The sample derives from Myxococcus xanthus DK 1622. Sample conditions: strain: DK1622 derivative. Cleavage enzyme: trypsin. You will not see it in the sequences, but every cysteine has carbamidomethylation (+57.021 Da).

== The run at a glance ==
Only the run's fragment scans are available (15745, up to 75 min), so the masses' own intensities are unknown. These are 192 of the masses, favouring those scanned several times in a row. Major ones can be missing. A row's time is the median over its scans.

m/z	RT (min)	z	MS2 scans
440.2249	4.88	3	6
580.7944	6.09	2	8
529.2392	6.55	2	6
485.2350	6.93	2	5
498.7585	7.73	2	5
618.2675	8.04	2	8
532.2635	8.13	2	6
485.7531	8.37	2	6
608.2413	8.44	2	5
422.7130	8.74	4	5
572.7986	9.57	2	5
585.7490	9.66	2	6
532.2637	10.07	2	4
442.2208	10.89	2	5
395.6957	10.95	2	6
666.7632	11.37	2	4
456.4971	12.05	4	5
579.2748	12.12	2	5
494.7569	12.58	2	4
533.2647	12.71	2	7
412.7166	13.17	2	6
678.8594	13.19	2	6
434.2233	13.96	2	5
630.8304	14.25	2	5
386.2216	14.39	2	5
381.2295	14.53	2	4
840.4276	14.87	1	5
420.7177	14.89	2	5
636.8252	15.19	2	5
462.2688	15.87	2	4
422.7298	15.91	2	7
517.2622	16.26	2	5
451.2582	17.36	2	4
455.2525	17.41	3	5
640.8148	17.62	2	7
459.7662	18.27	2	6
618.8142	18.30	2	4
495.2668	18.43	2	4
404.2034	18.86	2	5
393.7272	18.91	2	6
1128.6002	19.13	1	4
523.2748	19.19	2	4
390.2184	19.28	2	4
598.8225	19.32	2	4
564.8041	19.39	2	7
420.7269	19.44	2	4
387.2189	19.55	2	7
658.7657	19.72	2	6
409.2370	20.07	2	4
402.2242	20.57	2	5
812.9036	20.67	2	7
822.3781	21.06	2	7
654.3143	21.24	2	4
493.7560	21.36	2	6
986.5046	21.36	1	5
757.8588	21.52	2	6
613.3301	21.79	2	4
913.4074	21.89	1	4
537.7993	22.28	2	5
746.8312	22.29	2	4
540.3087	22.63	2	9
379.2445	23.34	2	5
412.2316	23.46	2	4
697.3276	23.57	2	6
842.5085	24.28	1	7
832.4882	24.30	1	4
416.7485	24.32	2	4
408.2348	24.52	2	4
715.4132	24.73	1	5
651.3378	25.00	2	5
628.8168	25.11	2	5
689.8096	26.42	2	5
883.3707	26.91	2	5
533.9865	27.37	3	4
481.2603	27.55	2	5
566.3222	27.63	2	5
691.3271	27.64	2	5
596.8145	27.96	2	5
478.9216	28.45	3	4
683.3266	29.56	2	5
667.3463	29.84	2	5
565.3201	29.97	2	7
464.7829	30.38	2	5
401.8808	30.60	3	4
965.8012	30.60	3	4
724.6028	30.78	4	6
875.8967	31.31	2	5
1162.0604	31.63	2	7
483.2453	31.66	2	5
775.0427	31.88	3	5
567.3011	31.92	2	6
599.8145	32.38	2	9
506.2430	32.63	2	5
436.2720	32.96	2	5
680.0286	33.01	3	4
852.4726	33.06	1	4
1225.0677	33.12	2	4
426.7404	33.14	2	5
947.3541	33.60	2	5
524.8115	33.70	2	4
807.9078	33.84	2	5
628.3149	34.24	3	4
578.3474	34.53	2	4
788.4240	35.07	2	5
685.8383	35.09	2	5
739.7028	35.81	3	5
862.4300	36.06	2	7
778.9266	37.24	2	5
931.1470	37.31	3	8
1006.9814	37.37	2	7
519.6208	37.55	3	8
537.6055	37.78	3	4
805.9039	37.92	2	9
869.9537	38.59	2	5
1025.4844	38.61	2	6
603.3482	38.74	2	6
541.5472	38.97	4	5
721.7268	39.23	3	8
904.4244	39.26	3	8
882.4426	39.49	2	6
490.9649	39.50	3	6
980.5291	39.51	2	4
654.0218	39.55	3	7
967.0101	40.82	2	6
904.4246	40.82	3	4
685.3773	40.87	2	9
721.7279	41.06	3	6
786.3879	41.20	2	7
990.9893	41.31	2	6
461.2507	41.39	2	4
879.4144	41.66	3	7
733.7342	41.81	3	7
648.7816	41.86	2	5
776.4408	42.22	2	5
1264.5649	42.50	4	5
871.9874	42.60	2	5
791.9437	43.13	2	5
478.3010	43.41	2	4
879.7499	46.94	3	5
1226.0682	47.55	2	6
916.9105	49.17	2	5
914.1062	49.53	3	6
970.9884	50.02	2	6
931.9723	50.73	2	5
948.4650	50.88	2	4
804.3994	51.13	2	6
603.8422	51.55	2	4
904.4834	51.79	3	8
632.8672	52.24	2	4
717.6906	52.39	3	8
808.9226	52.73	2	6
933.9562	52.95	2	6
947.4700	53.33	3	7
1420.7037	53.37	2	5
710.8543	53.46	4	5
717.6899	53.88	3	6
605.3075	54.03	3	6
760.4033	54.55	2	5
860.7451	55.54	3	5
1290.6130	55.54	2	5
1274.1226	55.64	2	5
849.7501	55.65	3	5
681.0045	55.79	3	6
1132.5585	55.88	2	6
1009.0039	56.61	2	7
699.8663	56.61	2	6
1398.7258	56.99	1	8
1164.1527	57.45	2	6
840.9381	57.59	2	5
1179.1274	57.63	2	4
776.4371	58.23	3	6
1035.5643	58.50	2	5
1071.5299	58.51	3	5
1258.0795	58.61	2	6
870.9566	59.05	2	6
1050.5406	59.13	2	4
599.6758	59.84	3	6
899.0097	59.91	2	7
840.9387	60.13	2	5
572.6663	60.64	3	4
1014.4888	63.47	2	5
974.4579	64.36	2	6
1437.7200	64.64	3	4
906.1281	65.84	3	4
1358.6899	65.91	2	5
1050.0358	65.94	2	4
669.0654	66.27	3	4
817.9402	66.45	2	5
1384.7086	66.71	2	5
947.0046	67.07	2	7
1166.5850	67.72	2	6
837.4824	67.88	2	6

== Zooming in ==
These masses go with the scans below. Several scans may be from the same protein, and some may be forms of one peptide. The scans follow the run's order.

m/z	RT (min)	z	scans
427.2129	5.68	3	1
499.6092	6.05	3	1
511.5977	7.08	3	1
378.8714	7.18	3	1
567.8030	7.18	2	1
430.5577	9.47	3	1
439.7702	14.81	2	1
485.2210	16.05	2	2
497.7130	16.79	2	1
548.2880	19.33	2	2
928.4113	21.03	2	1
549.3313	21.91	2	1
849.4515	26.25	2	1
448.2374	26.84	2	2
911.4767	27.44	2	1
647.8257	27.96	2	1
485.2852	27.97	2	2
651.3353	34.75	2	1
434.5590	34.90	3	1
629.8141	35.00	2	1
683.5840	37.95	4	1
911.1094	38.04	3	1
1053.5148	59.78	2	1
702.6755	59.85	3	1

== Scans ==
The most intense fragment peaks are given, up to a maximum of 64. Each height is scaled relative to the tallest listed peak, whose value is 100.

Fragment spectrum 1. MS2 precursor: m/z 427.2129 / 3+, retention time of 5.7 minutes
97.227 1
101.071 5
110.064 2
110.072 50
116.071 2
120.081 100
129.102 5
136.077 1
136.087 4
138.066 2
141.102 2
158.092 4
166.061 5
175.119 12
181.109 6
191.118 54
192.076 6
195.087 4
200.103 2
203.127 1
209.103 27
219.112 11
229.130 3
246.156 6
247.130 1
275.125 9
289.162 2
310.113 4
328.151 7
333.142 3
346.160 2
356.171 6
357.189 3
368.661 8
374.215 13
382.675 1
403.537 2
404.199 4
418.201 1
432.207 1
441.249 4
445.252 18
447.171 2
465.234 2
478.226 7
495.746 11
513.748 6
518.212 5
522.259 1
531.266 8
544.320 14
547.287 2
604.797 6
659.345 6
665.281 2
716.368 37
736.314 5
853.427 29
First choice: AFAHHGDVAQAR (99%)
Source protein: Tetratricopeptide repeat protein (MXAN_4870, Q1D2U5)
Explained peaks:
101.071  imm. Q
110.072  imm. H
120.081  imm. F
158.092  y1-17
175.119  y1
181.109  int AH-28
191.118  a2
195.087  int HG
200.103  int AQ
209.103  int AH
219.112  b2
229.130  y2-17
246.156  y2
247.130  int HH-28
275.125  int HH
310.113  int HGD
346.160  int AHH
356.171  int FAH
357.189  y3-17
368.661  b7^2
374.215  y3
403.537  y11^3
445.252  y4
447.171  int HHGD
495.746  y9^2
522.259  y10-18^2
531.266  y10^2
544.320  y5
604.797  y11^2
659.345  y6
716.368  y7
736.314  b7
853.427  y8

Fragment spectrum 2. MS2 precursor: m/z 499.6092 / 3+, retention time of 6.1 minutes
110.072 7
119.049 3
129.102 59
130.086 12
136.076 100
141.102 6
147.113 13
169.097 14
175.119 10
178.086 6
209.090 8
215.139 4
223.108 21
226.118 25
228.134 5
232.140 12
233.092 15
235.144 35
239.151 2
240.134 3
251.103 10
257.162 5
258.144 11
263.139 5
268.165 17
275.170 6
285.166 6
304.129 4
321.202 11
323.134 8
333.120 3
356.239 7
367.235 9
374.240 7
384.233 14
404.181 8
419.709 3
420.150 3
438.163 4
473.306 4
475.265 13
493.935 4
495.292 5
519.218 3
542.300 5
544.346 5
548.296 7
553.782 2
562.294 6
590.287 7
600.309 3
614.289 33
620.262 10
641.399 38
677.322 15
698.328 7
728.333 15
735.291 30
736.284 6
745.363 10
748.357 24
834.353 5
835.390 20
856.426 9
First choice: RGAVDDNKPAVVQK (99%)
Source protein: Tetratricopeptide repeat protein (MXAN_4870, Q1D2U5)
Explained peaks:
129.102  y1-18
130.086  y1-17
147.113  y1
228.134  int GAV
257.162  y2-18
258.144  y2-17
268.165  int PAV
275.170  y2
285.166  b3
321.202  y6^2
356.239  a4
367.235  int PAVV
374.240  y3
384.233  b4
419.709  b8-18^2
473.306  y4
493.935  parent-17^3
495.292  int PAVVQ
544.346  y5
548.296  y10-18^2
553.782  b11-17^2
562.294  b11^2
614.289  b6
641.399  y6
728.333  b7
856.426  b8

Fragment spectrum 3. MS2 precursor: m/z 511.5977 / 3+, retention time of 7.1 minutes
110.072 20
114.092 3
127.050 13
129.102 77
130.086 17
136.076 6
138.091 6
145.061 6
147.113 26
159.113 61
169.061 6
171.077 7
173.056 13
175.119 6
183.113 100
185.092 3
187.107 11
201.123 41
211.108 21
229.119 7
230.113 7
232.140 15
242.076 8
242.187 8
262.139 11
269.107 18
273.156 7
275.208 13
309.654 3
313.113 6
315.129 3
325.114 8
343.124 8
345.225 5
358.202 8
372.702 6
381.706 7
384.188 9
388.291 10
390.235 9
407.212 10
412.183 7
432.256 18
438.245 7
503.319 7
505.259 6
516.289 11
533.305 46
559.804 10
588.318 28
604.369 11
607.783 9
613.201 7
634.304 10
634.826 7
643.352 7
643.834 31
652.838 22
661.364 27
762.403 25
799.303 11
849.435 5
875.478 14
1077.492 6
First choice: EVEGSGVIKEDKDK (99%)
Source protein: Tetratricopeptide repeat protein (MXAN_4870, Q1D2U5)
Explained peaks:
129.102  y1-18
130.086  y1-17
147.113  y1
187.107  y3-17^2
201.123  a2
211.108  b2-18
229.119  b2
262.139  y2
372.702  y6-18^2
381.706  y6^2
390.235  y3
438.245  y7^2
505.259  y4
516.289  y9^2
559.804  y10^2
588.318  y11^2
634.304  y5
643.834  y12-18^2
652.838  y12^2
762.403  y6
875.478  y7

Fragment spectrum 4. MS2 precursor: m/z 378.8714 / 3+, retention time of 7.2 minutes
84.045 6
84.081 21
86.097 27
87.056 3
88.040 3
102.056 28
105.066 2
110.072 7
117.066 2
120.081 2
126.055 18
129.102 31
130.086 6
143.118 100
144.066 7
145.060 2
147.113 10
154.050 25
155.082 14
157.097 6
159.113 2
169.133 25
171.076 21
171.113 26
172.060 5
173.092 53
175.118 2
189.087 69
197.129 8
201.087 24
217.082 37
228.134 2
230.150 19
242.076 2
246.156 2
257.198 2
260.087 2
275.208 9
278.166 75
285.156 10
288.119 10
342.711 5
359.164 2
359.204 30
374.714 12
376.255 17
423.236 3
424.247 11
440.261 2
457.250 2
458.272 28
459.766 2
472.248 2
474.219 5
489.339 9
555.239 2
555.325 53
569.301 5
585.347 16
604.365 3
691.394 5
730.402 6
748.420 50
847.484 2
First choice: SEAVGSDITKK (99%)
Source protein: Tetratricopeptide repeat protein (MXAN_4870, Q1D2U5)
Explained peaks:
84.045  imm. E-18
84.081  imm. K-17
86.097  imm. L/I
88.040  imm. D
102.056  imm. E
129.102  y1-18
130.086  y1-17
147.113  y1
189.087  a2
217.082  b2
228.134  int AVG
242.076  int GSD-18
257.198  y2-18
260.087  int GSD
275.208  y2
288.119  b3
374.714  y7^2
376.255  y3
424.247  y8^2
459.766  y9^2
489.339  y4
604.365  y5
691.394  y6
730.402  y7-18
748.420  y7
847.484  y8

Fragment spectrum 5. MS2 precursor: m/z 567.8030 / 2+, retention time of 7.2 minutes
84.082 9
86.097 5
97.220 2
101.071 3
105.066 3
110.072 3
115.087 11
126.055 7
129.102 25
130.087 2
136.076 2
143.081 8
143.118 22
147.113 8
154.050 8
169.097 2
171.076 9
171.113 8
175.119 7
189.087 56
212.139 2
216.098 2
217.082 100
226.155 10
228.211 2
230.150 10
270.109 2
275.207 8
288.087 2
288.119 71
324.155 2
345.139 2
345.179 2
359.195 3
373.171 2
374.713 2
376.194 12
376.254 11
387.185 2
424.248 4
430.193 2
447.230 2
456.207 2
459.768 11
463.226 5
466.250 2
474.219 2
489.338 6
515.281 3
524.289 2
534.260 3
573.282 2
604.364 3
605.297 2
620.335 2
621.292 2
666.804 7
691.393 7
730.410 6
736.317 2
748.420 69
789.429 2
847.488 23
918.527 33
Same neutral mass as scan 4, at another charge and at about the same time. The peaks in common include that scan's y4, y5, y6, y7, y7^2, y8, y8^2 and y9^2.
First choice: SEAVGSDITKK (99%)
Source protein: Tetratricopeptide repeat protein (MXAN_4870, Q1D2U5)
Explained peaks:
84.082  imm. K-17
86.097  imm. L/I
129.102  y1-18
130.087  y1-17
143.118  int AV-28
147.113  y1
171.113  int AV
189.087  a2
212.139  int TK-18
217.082  b2
230.150  int TK
270.109  b3-18
275.207  y2
288.119  b3
359.195  a4
373.171  int GSDI
374.713  y7^2
376.254  y3
387.185  b4
424.248  y8^2
459.768  y9^2
489.338  y4
515.281  y10-18^2
524.289  y10^2
604.364  y5
691.393  y6
730.410  y7-18
748.420  y7
847.488  y8
918.527  y9

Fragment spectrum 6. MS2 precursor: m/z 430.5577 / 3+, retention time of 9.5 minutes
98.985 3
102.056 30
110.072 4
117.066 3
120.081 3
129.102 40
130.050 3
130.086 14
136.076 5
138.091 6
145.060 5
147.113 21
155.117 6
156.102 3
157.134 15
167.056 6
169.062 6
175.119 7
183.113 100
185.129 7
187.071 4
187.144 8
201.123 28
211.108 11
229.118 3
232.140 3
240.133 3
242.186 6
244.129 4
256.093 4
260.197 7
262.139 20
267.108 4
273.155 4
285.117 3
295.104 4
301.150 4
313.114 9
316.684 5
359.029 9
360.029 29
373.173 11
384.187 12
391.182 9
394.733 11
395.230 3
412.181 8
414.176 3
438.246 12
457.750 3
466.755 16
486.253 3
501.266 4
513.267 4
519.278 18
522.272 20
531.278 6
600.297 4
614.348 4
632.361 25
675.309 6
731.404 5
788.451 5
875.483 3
Against scan 3, the neutral mass is about 243.12 Da lighter. Recurring here: that scan's b2, y1 and y2. Shifted by that mass, divided by the ion's charge: that scan's y5 to 391.182 (y3 here), y6 to 519.278 (y4 here), y7 to 632.361 (y5 here), y7^2 to 316.684 (y5^2 here), y9^2 to 394.733 (y7^2 here).
First choice: EVEGSGVIKEDK (99%)
Source protein: Tetratricopeptide repeat protein (MXAN_4870, Q1D2U5)
Explained peaks:
102.056  a1
117.066  int GS-28
129.102  y1-18
130.086  y1-17
145.060  int GS
147.113  y1
169.062  int EG-18
187.071  int EG
201.123  a2
211.108  b2-18
229.118  b2
242.186  int IK
244.129  y2-18
262.139  y2
301.150  int GSGV
316.684  y5^2
373.173  y3-18
391.182  y3
394.733  y7^2
438.246  y8^2
457.750  y9-18^2
466.755  y9^2
486.253  int IKED
501.266  y4-18
519.278  y4
522.272  y10-18^2
531.278  y10^2
614.348  y5-18
632.361  y5
788.451  y7
875.483  y8

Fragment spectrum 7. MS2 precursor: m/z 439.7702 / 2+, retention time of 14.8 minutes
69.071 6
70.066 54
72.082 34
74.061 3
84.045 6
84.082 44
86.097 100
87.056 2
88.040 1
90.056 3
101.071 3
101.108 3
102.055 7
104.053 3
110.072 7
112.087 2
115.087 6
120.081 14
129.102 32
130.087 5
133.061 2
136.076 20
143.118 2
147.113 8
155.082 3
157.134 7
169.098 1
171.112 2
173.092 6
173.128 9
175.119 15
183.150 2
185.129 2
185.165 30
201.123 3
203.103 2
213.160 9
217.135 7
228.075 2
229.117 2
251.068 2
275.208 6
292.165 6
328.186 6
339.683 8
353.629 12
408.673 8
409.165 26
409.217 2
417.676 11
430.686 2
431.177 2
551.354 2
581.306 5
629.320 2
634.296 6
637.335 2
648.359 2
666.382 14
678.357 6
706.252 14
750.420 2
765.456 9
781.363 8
First choice: IVDLYKK (99%)
Source protein: Tetratricopeptide repeat protein (MXAN_4870, Q1D2U5)
Explained peaks:
72.082  imm. V
84.082  imm. K-17
86.097  imm. L/I
88.040  imm. D
101.108  imm. K
129.102  y1-18
130.087  y1-17
136.076  imm. Y
147.113  y1
185.165  a2
213.160  b2
275.208  y2
328.186  b3
551.354  y4
666.382  y5
765.456  y6

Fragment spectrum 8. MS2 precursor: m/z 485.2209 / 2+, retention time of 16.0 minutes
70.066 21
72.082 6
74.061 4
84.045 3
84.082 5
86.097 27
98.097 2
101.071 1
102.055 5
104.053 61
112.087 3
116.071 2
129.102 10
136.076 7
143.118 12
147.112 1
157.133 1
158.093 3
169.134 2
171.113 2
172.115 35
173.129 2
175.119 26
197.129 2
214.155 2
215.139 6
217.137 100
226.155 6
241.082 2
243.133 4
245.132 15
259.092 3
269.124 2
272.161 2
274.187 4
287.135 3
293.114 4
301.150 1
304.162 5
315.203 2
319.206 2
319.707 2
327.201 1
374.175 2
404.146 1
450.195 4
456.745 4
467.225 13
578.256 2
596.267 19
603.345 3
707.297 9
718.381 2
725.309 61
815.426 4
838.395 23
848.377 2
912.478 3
First choice: MLEEYER (99%)
Source protein: Tetratricopeptide repeat protein (MXAN_4870, Q1D2U5)
Explained peaks:
84.045  imm. E-18
86.097  imm. L/I
102.055  imm. E
104.053  imm. M
112.087  imm. R-17
136.076  imm. Y
158.093  y1-17
175.119  y1
215.139  int LE-28
217.137  a2
241.082  int EE-18
243.133  int LE
245.132  b2
259.092  int EE
287.135  y2-17
293.114  int EY
304.162  y2
374.175  b3
450.195  y3-17
467.225  y3
578.256  y4-18
596.267  y4
707.297  y5-18
725.309  y5
838.395  y6

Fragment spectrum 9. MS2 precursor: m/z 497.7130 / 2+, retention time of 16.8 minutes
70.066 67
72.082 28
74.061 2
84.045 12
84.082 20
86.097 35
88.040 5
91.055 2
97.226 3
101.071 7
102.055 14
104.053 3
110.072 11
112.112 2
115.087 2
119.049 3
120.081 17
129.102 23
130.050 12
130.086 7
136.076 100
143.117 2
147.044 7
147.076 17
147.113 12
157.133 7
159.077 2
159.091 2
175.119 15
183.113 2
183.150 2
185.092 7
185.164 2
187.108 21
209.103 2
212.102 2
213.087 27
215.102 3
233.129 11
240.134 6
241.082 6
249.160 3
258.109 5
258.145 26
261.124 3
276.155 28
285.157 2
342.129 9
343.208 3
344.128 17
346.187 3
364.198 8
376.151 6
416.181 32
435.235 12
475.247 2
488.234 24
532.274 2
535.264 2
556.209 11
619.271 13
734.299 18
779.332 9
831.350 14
First choice: YPDMPDEK (99%)
Source protein: Tetratricopeptide repeat protein (MXAN_4870, Q1D2U5)
Explained peaks:
70.066  imm. P
84.045  imm. E-18
84.082  imm. K-17
88.040  imm. D
102.055  imm. E
104.053  imm. M
129.102  y1-18
130.086  y1-17
136.076  imm. Y
147.113  y1
185.092  int PD-28
213.087  int PD
233.129  a2
258.145  y2-18
261.124  b2
276.155  y2
342.129  int PDE
344.128  int PDM
376.151  b3
416.181  y7^2
488.234  y4
556.209  int PDMPD
619.271  y5
734.299  y6
831.350  y7

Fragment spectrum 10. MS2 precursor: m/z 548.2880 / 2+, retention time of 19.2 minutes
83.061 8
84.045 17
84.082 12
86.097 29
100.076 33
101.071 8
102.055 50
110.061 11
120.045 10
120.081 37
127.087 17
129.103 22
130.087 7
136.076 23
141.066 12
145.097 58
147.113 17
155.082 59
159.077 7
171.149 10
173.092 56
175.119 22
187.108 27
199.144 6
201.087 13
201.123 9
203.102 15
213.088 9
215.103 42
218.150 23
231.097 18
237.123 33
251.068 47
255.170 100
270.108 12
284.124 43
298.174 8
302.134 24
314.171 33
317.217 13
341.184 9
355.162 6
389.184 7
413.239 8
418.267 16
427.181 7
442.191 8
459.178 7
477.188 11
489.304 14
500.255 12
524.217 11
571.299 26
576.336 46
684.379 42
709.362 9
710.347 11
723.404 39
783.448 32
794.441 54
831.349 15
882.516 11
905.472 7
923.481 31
First choice: ATEAFSATVAK (99%)
Source protein: Tetratricopeptide repeat protein (MXAN_4870, Q1D2U5)
Explained peaks:
84.045  imm. E-18
84.082  imm. K-17
102.055  imm. E
120.081  imm. F
129.103  y1-18
130.087  y1-17
145.097  a2
147.113  y1
155.082  b2-18
173.092  b2
201.123  y2-17
218.150  y2
284.124  b3-18
302.134  b3
317.217  y3
355.162  b4-18
418.267  y4
489.304  y5
576.336  y6
723.404  y7
794.441  y8
905.472  y9-18
923.481  y9

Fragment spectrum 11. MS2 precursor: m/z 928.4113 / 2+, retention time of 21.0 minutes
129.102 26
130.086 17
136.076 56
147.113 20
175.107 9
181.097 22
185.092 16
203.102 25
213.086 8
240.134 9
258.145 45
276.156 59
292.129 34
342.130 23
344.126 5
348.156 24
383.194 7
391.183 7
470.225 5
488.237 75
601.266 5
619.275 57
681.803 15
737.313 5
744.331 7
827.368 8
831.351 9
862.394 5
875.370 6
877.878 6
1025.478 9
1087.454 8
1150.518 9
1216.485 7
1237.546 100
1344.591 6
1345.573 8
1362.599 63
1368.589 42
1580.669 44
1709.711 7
Compared with scan 9, this peptide measures about 861.40 Da heavier. Recurring here: scan 9's y1, y2, y4, y5 and y7. Shifted by that mass: that scan's b3 to 1237.546 (b10 here).
First choice: TTYQPDRYPDMPDEK (99%)
Source protein: Tetratricopeptide repeat protein (MXAN_4870, Q1D2U5)
Explained peaks:
129.102  y1-18
130.086  y1-17
136.076  imm. Y
147.113  y1
175.107  a2
185.092  b2-18
203.102  b2
213.086  int PD
258.145  y2-18
276.156  y2
292.129  int YQ
342.130  int PDE
344.126  int PDM
348.156  b3-18
391.183  y3
470.225  y4-18
488.237  y4
601.266  y5-18
619.275  y5
681.803  y11^2
737.313  y12-17^2
744.331  int PDRYPD
827.368  y13^2
831.351  y7
1025.478  b8
1150.518  y9
1237.546  b10
1344.591  y11-18
1345.573  y11-17
1362.599  y11
1368.589  b11
1580.669  b13
1709.711  b14

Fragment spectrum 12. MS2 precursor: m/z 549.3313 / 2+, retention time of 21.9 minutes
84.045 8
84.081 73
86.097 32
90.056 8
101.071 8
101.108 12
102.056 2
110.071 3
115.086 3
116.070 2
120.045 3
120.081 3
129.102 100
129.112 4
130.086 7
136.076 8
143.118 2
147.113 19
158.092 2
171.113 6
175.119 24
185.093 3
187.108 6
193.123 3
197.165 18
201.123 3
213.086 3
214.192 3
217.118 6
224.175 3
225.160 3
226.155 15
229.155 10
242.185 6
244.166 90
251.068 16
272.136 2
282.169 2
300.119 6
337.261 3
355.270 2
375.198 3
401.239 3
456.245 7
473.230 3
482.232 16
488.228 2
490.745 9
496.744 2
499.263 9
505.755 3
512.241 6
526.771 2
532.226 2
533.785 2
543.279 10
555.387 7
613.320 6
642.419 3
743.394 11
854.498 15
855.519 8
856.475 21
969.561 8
First choice: KIISLSPDPK (99%)
Source protein: Tetratricopeptide repeat protein (MXAN_4870, Q1D2U5)
Explained peaks:
84.081  imm. K-17
86.097  imm. L/I
101.108  a1
129.102  y1-18
130.086  y1-17
147.113  y1
214.192  a2
224.175  b2-18
225.160  b2-17
226.155  y2-18
242.185  b2
244.166  y2
300.119  int SPD
337.261  b3-18
355.270  b3
401.239  int ISLS
456.245  y4
543.279  y5
555.387  b5
642.419  b6
743.394  y7
854.498  b8
856.475  y8
969.561  y9

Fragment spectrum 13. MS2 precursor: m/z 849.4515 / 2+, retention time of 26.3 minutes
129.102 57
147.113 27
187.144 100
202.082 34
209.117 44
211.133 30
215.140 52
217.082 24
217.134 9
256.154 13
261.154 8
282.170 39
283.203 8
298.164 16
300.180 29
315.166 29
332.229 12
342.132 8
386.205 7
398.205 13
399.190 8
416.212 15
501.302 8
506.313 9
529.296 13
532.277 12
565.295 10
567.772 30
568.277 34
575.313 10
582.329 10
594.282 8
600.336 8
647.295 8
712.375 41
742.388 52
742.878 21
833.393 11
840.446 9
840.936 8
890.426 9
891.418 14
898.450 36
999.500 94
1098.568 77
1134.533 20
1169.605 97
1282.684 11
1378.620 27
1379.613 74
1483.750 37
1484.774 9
First choice: TLSNLAVTWHNEGKK (99%)
Source protein: Tetratricopeptide repeat protein (MXAN_4870, Q1D2U5)
Explained peaks:
129.102  y1-18
147.113  y1
187.144  a2
202.082  int SN
215.140  b2
315.166  int LSN
332.229  y3
386.205  int SNLA
398.205  b4-18
399.190  b4-17
416.212  b4
501.302  a5
529.296  b5
575.313  y5
582.329  b6-18
600.336  b6
712.375  y6
742.388  y13^2
840.446  parent-18^2
840.936  parent-17^2
898.450  y7
999.500  y8
1098.568  y9
1169.605  y10
1282.684  y11
1483.750  y13

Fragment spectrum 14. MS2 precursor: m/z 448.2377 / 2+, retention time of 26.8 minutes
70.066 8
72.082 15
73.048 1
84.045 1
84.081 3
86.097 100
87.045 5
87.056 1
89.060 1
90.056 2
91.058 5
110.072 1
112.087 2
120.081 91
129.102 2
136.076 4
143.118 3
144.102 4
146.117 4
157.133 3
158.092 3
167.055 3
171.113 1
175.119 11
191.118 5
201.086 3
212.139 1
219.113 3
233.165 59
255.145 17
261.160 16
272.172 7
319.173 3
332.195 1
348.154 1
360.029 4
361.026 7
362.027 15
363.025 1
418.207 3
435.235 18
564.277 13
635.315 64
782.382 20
First choice: LFAEYPR (99%)
Source protein: Tetratricopeptide repeat protein (MXAN_4870, Q1D2U5)
Explained peaks:
70.066  imm. P
84.045  imm. E-18
86.097  imm. L/I
112.087  imm. R-17
120.081  imm. F
136.076  imm. Y
158.092  y1-17
175.119  y1
191.118  int FA-28
201.086  int AE
219.113  int FA
233.165  a2
255.145  y2-17
261.160  b2
272.172  y2
332.195  b3
348.154  int FAE
418.207  y3-17
435.235  y3
564.277  y4
635.315  y5
782.382  y6

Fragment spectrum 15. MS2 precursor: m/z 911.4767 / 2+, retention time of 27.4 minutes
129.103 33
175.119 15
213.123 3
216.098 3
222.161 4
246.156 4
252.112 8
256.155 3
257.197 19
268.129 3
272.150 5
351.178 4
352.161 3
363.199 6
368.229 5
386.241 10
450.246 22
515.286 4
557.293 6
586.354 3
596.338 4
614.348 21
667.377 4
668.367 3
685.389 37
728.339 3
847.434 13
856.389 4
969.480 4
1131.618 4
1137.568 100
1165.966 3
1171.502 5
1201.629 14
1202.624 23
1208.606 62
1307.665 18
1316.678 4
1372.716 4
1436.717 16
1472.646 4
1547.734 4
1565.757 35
First choice: KKEEVAPALQYDQFR (99%)
Source protein: Tetratricopeptide repeat protein (MXAN_4870, Q1D2U5)
Explained peaks:
175.119  y1
257.197  b2
368.229  b3-18
386.241  b3
450.246  y3
515.286  b4
586.354  a5
596.338  b5-18
614.348  b5
667.377  b6-18
668.367  b6-17
685.389  b6
728.339  y5
847.434  y14^2
856.389  y6
969.480  y7
1137.568  y9
1208.606  y10
1307.665  y11
1372.716  b12
1436.717  y12
1547.734  y13-18
1565.757  y13

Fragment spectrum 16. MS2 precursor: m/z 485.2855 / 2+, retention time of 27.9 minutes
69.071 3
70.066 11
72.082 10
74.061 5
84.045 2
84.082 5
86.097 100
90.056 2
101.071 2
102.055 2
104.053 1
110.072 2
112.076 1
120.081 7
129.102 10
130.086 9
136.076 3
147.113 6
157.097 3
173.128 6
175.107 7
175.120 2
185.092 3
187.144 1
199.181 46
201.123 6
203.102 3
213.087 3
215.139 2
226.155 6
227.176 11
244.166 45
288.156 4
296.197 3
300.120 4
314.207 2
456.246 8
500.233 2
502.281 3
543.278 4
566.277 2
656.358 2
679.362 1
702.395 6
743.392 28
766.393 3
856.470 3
Against scan 12, this peptide measures about 128.09 Da lighter. Recurring here: scan 12's y1, y2, y4, y5, y7 and y8. Moved by the same mass: that scan's b3 to 227.176 (b2 here).
First choice: IISLSPDPK (99%)
Source protein: Tetratricopeptide repeat protein (MXAN_4870, Q1D2U5)
Explained peaks:
70.066  imm. P
84.082  imm. K-17
86.097  imm. L/I
129.102  y1-18
130.086  y1-17
147.113  y1
157.097  int SP-28
173.128  int IS-28
185.092  int SP
199.181  a2
201.123  int IS
213.087  int PD
226.155  y2-18
227.176  b2
244.166  y2
288.156  int SLS
296.197  b3-18
300.120  int SPD
314.207  b3
456.246  y4
543.278  y5
656.358  y6
743.392  y7
856.470  y8

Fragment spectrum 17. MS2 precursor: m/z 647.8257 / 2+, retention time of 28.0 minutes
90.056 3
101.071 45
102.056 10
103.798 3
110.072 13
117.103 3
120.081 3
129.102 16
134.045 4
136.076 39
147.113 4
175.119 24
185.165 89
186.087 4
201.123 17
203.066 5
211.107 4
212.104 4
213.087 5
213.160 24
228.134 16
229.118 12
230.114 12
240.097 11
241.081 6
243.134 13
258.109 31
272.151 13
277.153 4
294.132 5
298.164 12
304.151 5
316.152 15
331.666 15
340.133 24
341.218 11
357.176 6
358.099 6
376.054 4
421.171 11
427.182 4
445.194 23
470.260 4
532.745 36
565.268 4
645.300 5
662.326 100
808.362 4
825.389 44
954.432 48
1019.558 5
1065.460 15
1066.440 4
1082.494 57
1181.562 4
First choice: IVQEYPNFER (99%)
Source protein: Tetratricopeptide repeat protein (MXAN_4870, Q1D2U5)
Explained peaks:
101.071  imm. Q
102.056  imm. E
120.081  imm. F
136.076  imm. Y
175.119  y1
185.165  a2
212.104  int PN
213.160  b2
228.134  int VQ
230.114  int QE-28
240.097  int QE-18
258.109  int QE
331.666  y5^2
341.218  b3
357.176  int VQE
421.171  int QEY
470.260  b4
532.745  y8-18^2
565.268  y4
645.300  y5-17
662.326  y5
808.362  y6-17
825.389  y6
954.432  y7
1065.460  y8-17
1082.494  y8
1181.562  y9

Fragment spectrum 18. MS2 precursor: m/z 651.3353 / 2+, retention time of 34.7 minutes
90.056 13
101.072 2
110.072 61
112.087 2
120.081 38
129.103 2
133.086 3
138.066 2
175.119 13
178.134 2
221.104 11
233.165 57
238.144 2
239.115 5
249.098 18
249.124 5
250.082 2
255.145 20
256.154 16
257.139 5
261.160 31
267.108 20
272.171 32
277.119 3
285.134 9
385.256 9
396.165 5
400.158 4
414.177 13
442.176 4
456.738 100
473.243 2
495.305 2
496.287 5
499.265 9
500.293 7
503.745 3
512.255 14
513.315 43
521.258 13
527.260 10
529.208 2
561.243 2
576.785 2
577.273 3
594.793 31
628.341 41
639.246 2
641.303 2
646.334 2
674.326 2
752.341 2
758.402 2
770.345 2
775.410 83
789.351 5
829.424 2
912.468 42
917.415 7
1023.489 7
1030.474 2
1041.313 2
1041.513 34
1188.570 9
First choice: IFEHFDQLPR (99%)
Source protein: Tetratricopeptide repeat protein (MXAN_4870, Q1D2U5)
Explained peaks:
101.072  imm. Q
110.072  imm. H
112.087  imm. R-17
120.081  imm. F
175.119  y1
233.165  a2
239.115  int EH-28
249.098  int EH-18
249.124  int FE-28
255.145  y2-17
257.139  int HF-28
261.160  b2
267.108  int EH
272.171  y2
277.119  int FE
285.134  int HF
385.256  y3
396.165  int FEH-18
400.158  int HFD
414.177  int FEH
456.738  y7^2
495.305  y4-18
496.287  y4-17
499.265  a4
512.255  y8-18^2
513.315  y4
521.258  y8^2
527.260  b4
561.243  int FEHF
594.793  y9^2
628.341  y5
646.334  a5
674.326  b5
775.410  y6
789.351  b6
912.468  y7
917.415  b7
1041.513  y8
1188.570  y9

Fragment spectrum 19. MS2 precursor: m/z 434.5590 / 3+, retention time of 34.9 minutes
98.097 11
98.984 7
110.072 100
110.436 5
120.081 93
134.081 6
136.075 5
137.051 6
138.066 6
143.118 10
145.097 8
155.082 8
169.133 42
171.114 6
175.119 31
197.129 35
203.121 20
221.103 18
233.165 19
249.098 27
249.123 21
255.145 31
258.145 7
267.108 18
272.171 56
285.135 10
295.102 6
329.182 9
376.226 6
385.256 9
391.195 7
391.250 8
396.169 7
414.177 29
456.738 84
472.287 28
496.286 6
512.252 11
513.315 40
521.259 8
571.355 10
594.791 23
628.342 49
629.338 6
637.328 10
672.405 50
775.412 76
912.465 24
The same neutral mass as scan 18, in a different charge state and at about the same time. Recurring here: scan 18's y3, y4, y5, y6, y7, y7^2, y8^2 and y9^2.
First choice: IFEHFDQLPR (99%)
Source protein: Tetratricopeptide repeat protein (MXAN_4870, Q1D2U5)
Explained peaks:
110.072  imm. H
120.081  imm. F
175.119  y1
233.165  a2
249.098  int EH-18
255.145  y2-17
267.108  int EH
272.171  y2
285.135  int HF
385.256  y3
396.169  int FEH-18
414.177  int FEH
456.738  y7^2
496.286  y4-17
512.252  y8-18^2
513.315  y4
521.259  y8^2
594.791  y9^2
628.342  y5
775.412  y6
912.465  y7

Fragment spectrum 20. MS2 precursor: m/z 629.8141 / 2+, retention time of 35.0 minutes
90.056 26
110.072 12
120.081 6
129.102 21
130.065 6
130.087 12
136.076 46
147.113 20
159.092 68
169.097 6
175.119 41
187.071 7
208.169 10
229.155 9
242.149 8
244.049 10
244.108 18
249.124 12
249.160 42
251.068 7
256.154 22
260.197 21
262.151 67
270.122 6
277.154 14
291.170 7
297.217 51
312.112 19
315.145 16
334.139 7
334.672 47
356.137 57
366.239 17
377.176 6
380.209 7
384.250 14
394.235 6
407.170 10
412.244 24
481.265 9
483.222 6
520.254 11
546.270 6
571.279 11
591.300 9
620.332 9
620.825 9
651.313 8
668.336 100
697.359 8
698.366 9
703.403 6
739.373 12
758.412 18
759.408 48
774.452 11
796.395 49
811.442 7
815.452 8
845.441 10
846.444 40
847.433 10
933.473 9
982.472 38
First choice: LYWGAPPSPDR (99%)
Source protein: Tetratricopeptide repeat protein (MXAN_4870, Q1D2U5)
Explained peaks:
136.076  imm. Y
159.092  imm. W
175.119  y1
249.160  a2
277.154  b2
315.145  int WGA
334.672  y6^2
407.170  int YWG
483.222  y9-17^2
520.254  b4
571.279  y5
591.300  b5
651.313  y6-17
668.336  y6
739.373  y7
796.395  y8
982.472  y9

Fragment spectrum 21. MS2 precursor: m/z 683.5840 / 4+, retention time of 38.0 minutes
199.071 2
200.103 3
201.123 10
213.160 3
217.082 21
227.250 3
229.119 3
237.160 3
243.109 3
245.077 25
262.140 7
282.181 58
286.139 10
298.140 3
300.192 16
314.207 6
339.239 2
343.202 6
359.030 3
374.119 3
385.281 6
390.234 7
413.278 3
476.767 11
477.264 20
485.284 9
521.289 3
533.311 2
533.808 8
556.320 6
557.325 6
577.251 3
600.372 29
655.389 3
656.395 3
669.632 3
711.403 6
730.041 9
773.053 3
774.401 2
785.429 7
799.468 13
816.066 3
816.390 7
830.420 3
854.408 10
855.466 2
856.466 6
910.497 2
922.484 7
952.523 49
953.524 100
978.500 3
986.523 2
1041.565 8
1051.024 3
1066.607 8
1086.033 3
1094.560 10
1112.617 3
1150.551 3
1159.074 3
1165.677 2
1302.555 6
First choice: GLDEESEQALRDEFANQAQPLKDK (99%)
Source protein: Tetratricopeptide repeat protein (MXAN_4870, Q1D2U5)
Explained peaks:
262.140  y2
286.139  b3
339.239  int PLK
374.119  int DEE
390.234  y3
521.289  y9^2
600.372  y5
711.403  y6-17
730.041  y19^3
773.053  y20^3
799.468  y7
816.066  y21^3
830.420  y14^2
854.408  y22^3
910.497  y8-17
922.484  y16^2
986.523  y17^2
1041.565  y9
1051.024  y18^2
1086.033  y19-17^2
1094.560  y19^2
1112.617  y10
1150.551  y20-17^2
1159.074  y20^2

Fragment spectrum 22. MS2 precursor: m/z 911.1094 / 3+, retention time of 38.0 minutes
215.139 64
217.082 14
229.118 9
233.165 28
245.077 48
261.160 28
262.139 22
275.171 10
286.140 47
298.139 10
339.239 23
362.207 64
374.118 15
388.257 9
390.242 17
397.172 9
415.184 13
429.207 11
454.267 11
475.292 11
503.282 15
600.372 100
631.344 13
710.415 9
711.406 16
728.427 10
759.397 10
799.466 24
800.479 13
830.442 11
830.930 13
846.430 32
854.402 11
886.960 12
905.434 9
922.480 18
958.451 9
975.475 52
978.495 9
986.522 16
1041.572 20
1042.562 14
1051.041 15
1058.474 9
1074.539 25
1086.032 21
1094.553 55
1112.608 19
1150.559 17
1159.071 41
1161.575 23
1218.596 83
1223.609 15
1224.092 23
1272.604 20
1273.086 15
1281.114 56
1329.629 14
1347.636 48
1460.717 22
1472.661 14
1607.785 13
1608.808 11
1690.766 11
Same neutral mass as scan 21, in a different charge state and at about the same time. The peaks in common include scan 21's y7, y9, y10, y16^2, y17^2, y18^2, y19^2 and y20^2.
First choice: GLDEESEQALRDEFANQAQPLKDK (99%)
Source protein: Tetratricopeptide repeat protein (MXAN_4870, Q1D2U5)
Explained peaks:
217.082  int ES
229.118  int LD
245.077  int DE
262.139  y2
286.140  b3
339.239  int PLK
374.118  int DEE
390.242  y3
397.172  b4-18
415.184  b4
454.267  int PLKD
600.372  y5
710.415  y6-18
711.406  y6-17
728.427  y6
799.466  y7
830.442  y14^2
886.960  y15^2
905.434  parent-17^3
922.480  y16^2
986.522  y17^2
1041.572  y9
1051.041  y18^2
1086.032  y19-17^2
1094.553  y19^2
1112.608  y10
1150.559  y20-17^2
1159.071  y20^2
1223.609  y21^2
1272.604  y22-17^2
1281.114  y22^2
1472.661  b13
1690.766  b15

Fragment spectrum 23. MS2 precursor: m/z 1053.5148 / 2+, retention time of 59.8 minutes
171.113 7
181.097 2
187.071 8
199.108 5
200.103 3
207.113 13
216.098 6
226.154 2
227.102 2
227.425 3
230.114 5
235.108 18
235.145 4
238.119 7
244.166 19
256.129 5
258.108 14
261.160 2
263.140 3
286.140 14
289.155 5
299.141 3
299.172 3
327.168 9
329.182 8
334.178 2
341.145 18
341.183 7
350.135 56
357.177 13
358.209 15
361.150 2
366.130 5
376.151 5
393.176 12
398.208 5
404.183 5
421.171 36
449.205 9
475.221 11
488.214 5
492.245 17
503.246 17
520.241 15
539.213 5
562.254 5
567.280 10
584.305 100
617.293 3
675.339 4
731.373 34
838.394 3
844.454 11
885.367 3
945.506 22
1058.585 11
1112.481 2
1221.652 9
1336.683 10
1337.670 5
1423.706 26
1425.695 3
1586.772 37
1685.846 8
First choice: YADAVYSDYLTLFPENPK (90%)
Source protein: Tetratricopeptide repeat protein (MXAN_4870, Q1D2U5)
Explained peaks:
171.113  int AV
187.071  int AD
199.108  int PE-28
207.113  a2
226.154  y2-18
227.102  int PE
235.108  b2
235.145  int VY-28
244.166  y2
258.108  int ADA
261.160  int LF
263.140  int VY
286.140  int DAV
334.178  int AVY
341.145  int PEN
341.183  y3-17
350.135  b3
357.177  int ADAV
358.209  y3
366.130  int YSD
393.176  a4
421.171  b4
449.205  int DAVY
488.214  int FPEN
492.245  a5
520.241  b5
567.280  y5-17
584.305  y5
731.373  y6
844.454  y7
885.367  b8
945.506  y8
1058.585  y9
1221.652  y10
1336.683  y11
1423.706  y12
1586.772  y13
1685.846  y14

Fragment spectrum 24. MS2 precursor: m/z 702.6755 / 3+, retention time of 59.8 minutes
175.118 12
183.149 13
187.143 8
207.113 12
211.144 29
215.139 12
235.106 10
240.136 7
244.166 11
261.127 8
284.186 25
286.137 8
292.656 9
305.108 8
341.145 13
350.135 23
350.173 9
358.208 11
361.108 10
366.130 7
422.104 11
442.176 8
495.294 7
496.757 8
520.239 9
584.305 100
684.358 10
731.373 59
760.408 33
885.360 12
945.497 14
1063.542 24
Same neutral mass as scan 23, in a different charge state and at about the same time. Recurring here: that scan's b3, b5, b8, y2, y3, y5, y6 and y8.
First choice: YADAVYSDYLTLFPENPK (99%)
Source protein: Tetratricopeptide repeat protein (MXAN_4870, Q1D2U5)
Explained peaks:
187.143  int LT-28
207.113  a2
215.139  int LT
235.106  b2
244.166  y2
286.137  int DAV
292.656  y5^2
341.145  int PEN
350.135  b3
350.173  int VYS
358.208  y3
366.130  int YSD
520.239  b5
584.305  y5
731.373  y6
885.360  b8
945.497  y8

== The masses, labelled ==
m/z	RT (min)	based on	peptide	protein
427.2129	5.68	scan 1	AFAHHGDVAQAR	Tetratricopeptide repeat protein (Q1D2U5)
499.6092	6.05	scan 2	RGAVDDNKPAVVQK	Tetratricopeptide repeat protein (Q1D2U5)
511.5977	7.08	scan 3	EVEGSGVIKEDKDK	Tetratricopeptide repeat protein (Q1D2U5)
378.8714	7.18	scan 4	SEAVGSDITKK	Tetratricopeptide repeat protein (Q1D2U5)
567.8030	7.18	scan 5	SEAVGSDITKK	Tetratricopeptide repeat protein (Q1D2U5)
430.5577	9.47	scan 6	EVEGSGVIKEDK	Tetratricopeptide repeat protein (Q1D2U5)
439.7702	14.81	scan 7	IVDLYKK	Tetratricopeptide repeat protein (Q1D2U5)
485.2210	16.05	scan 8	MLEEYER	Tetratricopeptide repeat protein (Q1D2U5)
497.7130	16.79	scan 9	YPDMPDEK	Tetratricopeptide repeat protein (Q1D2U5)
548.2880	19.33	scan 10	ATEAFSATVAK	Tetratricopeptide repeat protein (Q1D2U5)
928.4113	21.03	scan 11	TTYQPDRYPDMPDEK	Tetratricopeptide repeat protein (Q1D2U5)
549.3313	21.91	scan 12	KIISLSPDPK	Tetratricopeptide repeat protein (Q1D2U5)
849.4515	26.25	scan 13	TLSNLAVTWHNEGKK	Tetratricopeptide repeat protein (Q1D2U5)
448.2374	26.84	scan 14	LFAEYPR	Tetratricopeptide repeat protein (Q1D2U5)
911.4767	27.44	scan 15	KKEEVAPALQYDQFR	Tetratricopeptide repeat protein (Q1D2U5)
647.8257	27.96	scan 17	IVQEYPNFER	Tetratricopeptide repeat protein (Q1D2U5)
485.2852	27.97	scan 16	IISLSPDPK	Tetratricopeptide repeat protein (Q1D2U5)
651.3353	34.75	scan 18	IFEHFDQLPR	Tetratricopeptide repeat protein (Q1D2U5)
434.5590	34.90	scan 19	IFEHFDQLPR	Tetratricopeptide repeat protein (Q1D2U5)
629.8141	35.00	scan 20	LYWGAPPSPDR	Tetratricopeptide repeat protein (Q1D2U5)
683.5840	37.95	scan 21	GLDEESEQALRDEFANQAQPLKDK	Tetratricopeptide repeat protein (Q1D2U5)
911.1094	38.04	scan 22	GLDEESEQALRDEFANQAQPLKDK	Tetratricopeptide repeat protein (Q1D2U5)
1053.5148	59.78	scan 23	YADAVYSDYLTLFPENPK	Tetratricopeptide repeat protein (Q1D2U5)
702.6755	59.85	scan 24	YADAVYSDYLTLFPENPK	Tetratricopeptide repeat protein (Q1D2U5)

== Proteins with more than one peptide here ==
- Scans 1, 2, 3, 4, 5, 6, 7, 8, 9, 10, 11, 12, 13, 14, 15, 16, 17, 18, 19, 20, 21, 22, 23 and 24: 20 peptides of Tetratricopeptide repeat protein (MXAN_4870, Q1D2U5). These scans cover residues 77-91, 111-120, 191-200, 342-353, 436-449, 462-476, 485-502, 583-593, 773-779, 834-847, 913-919, 935-941, 955-964, 998-1008, 1065-1099 and 1119-1133 of its 1218 residues.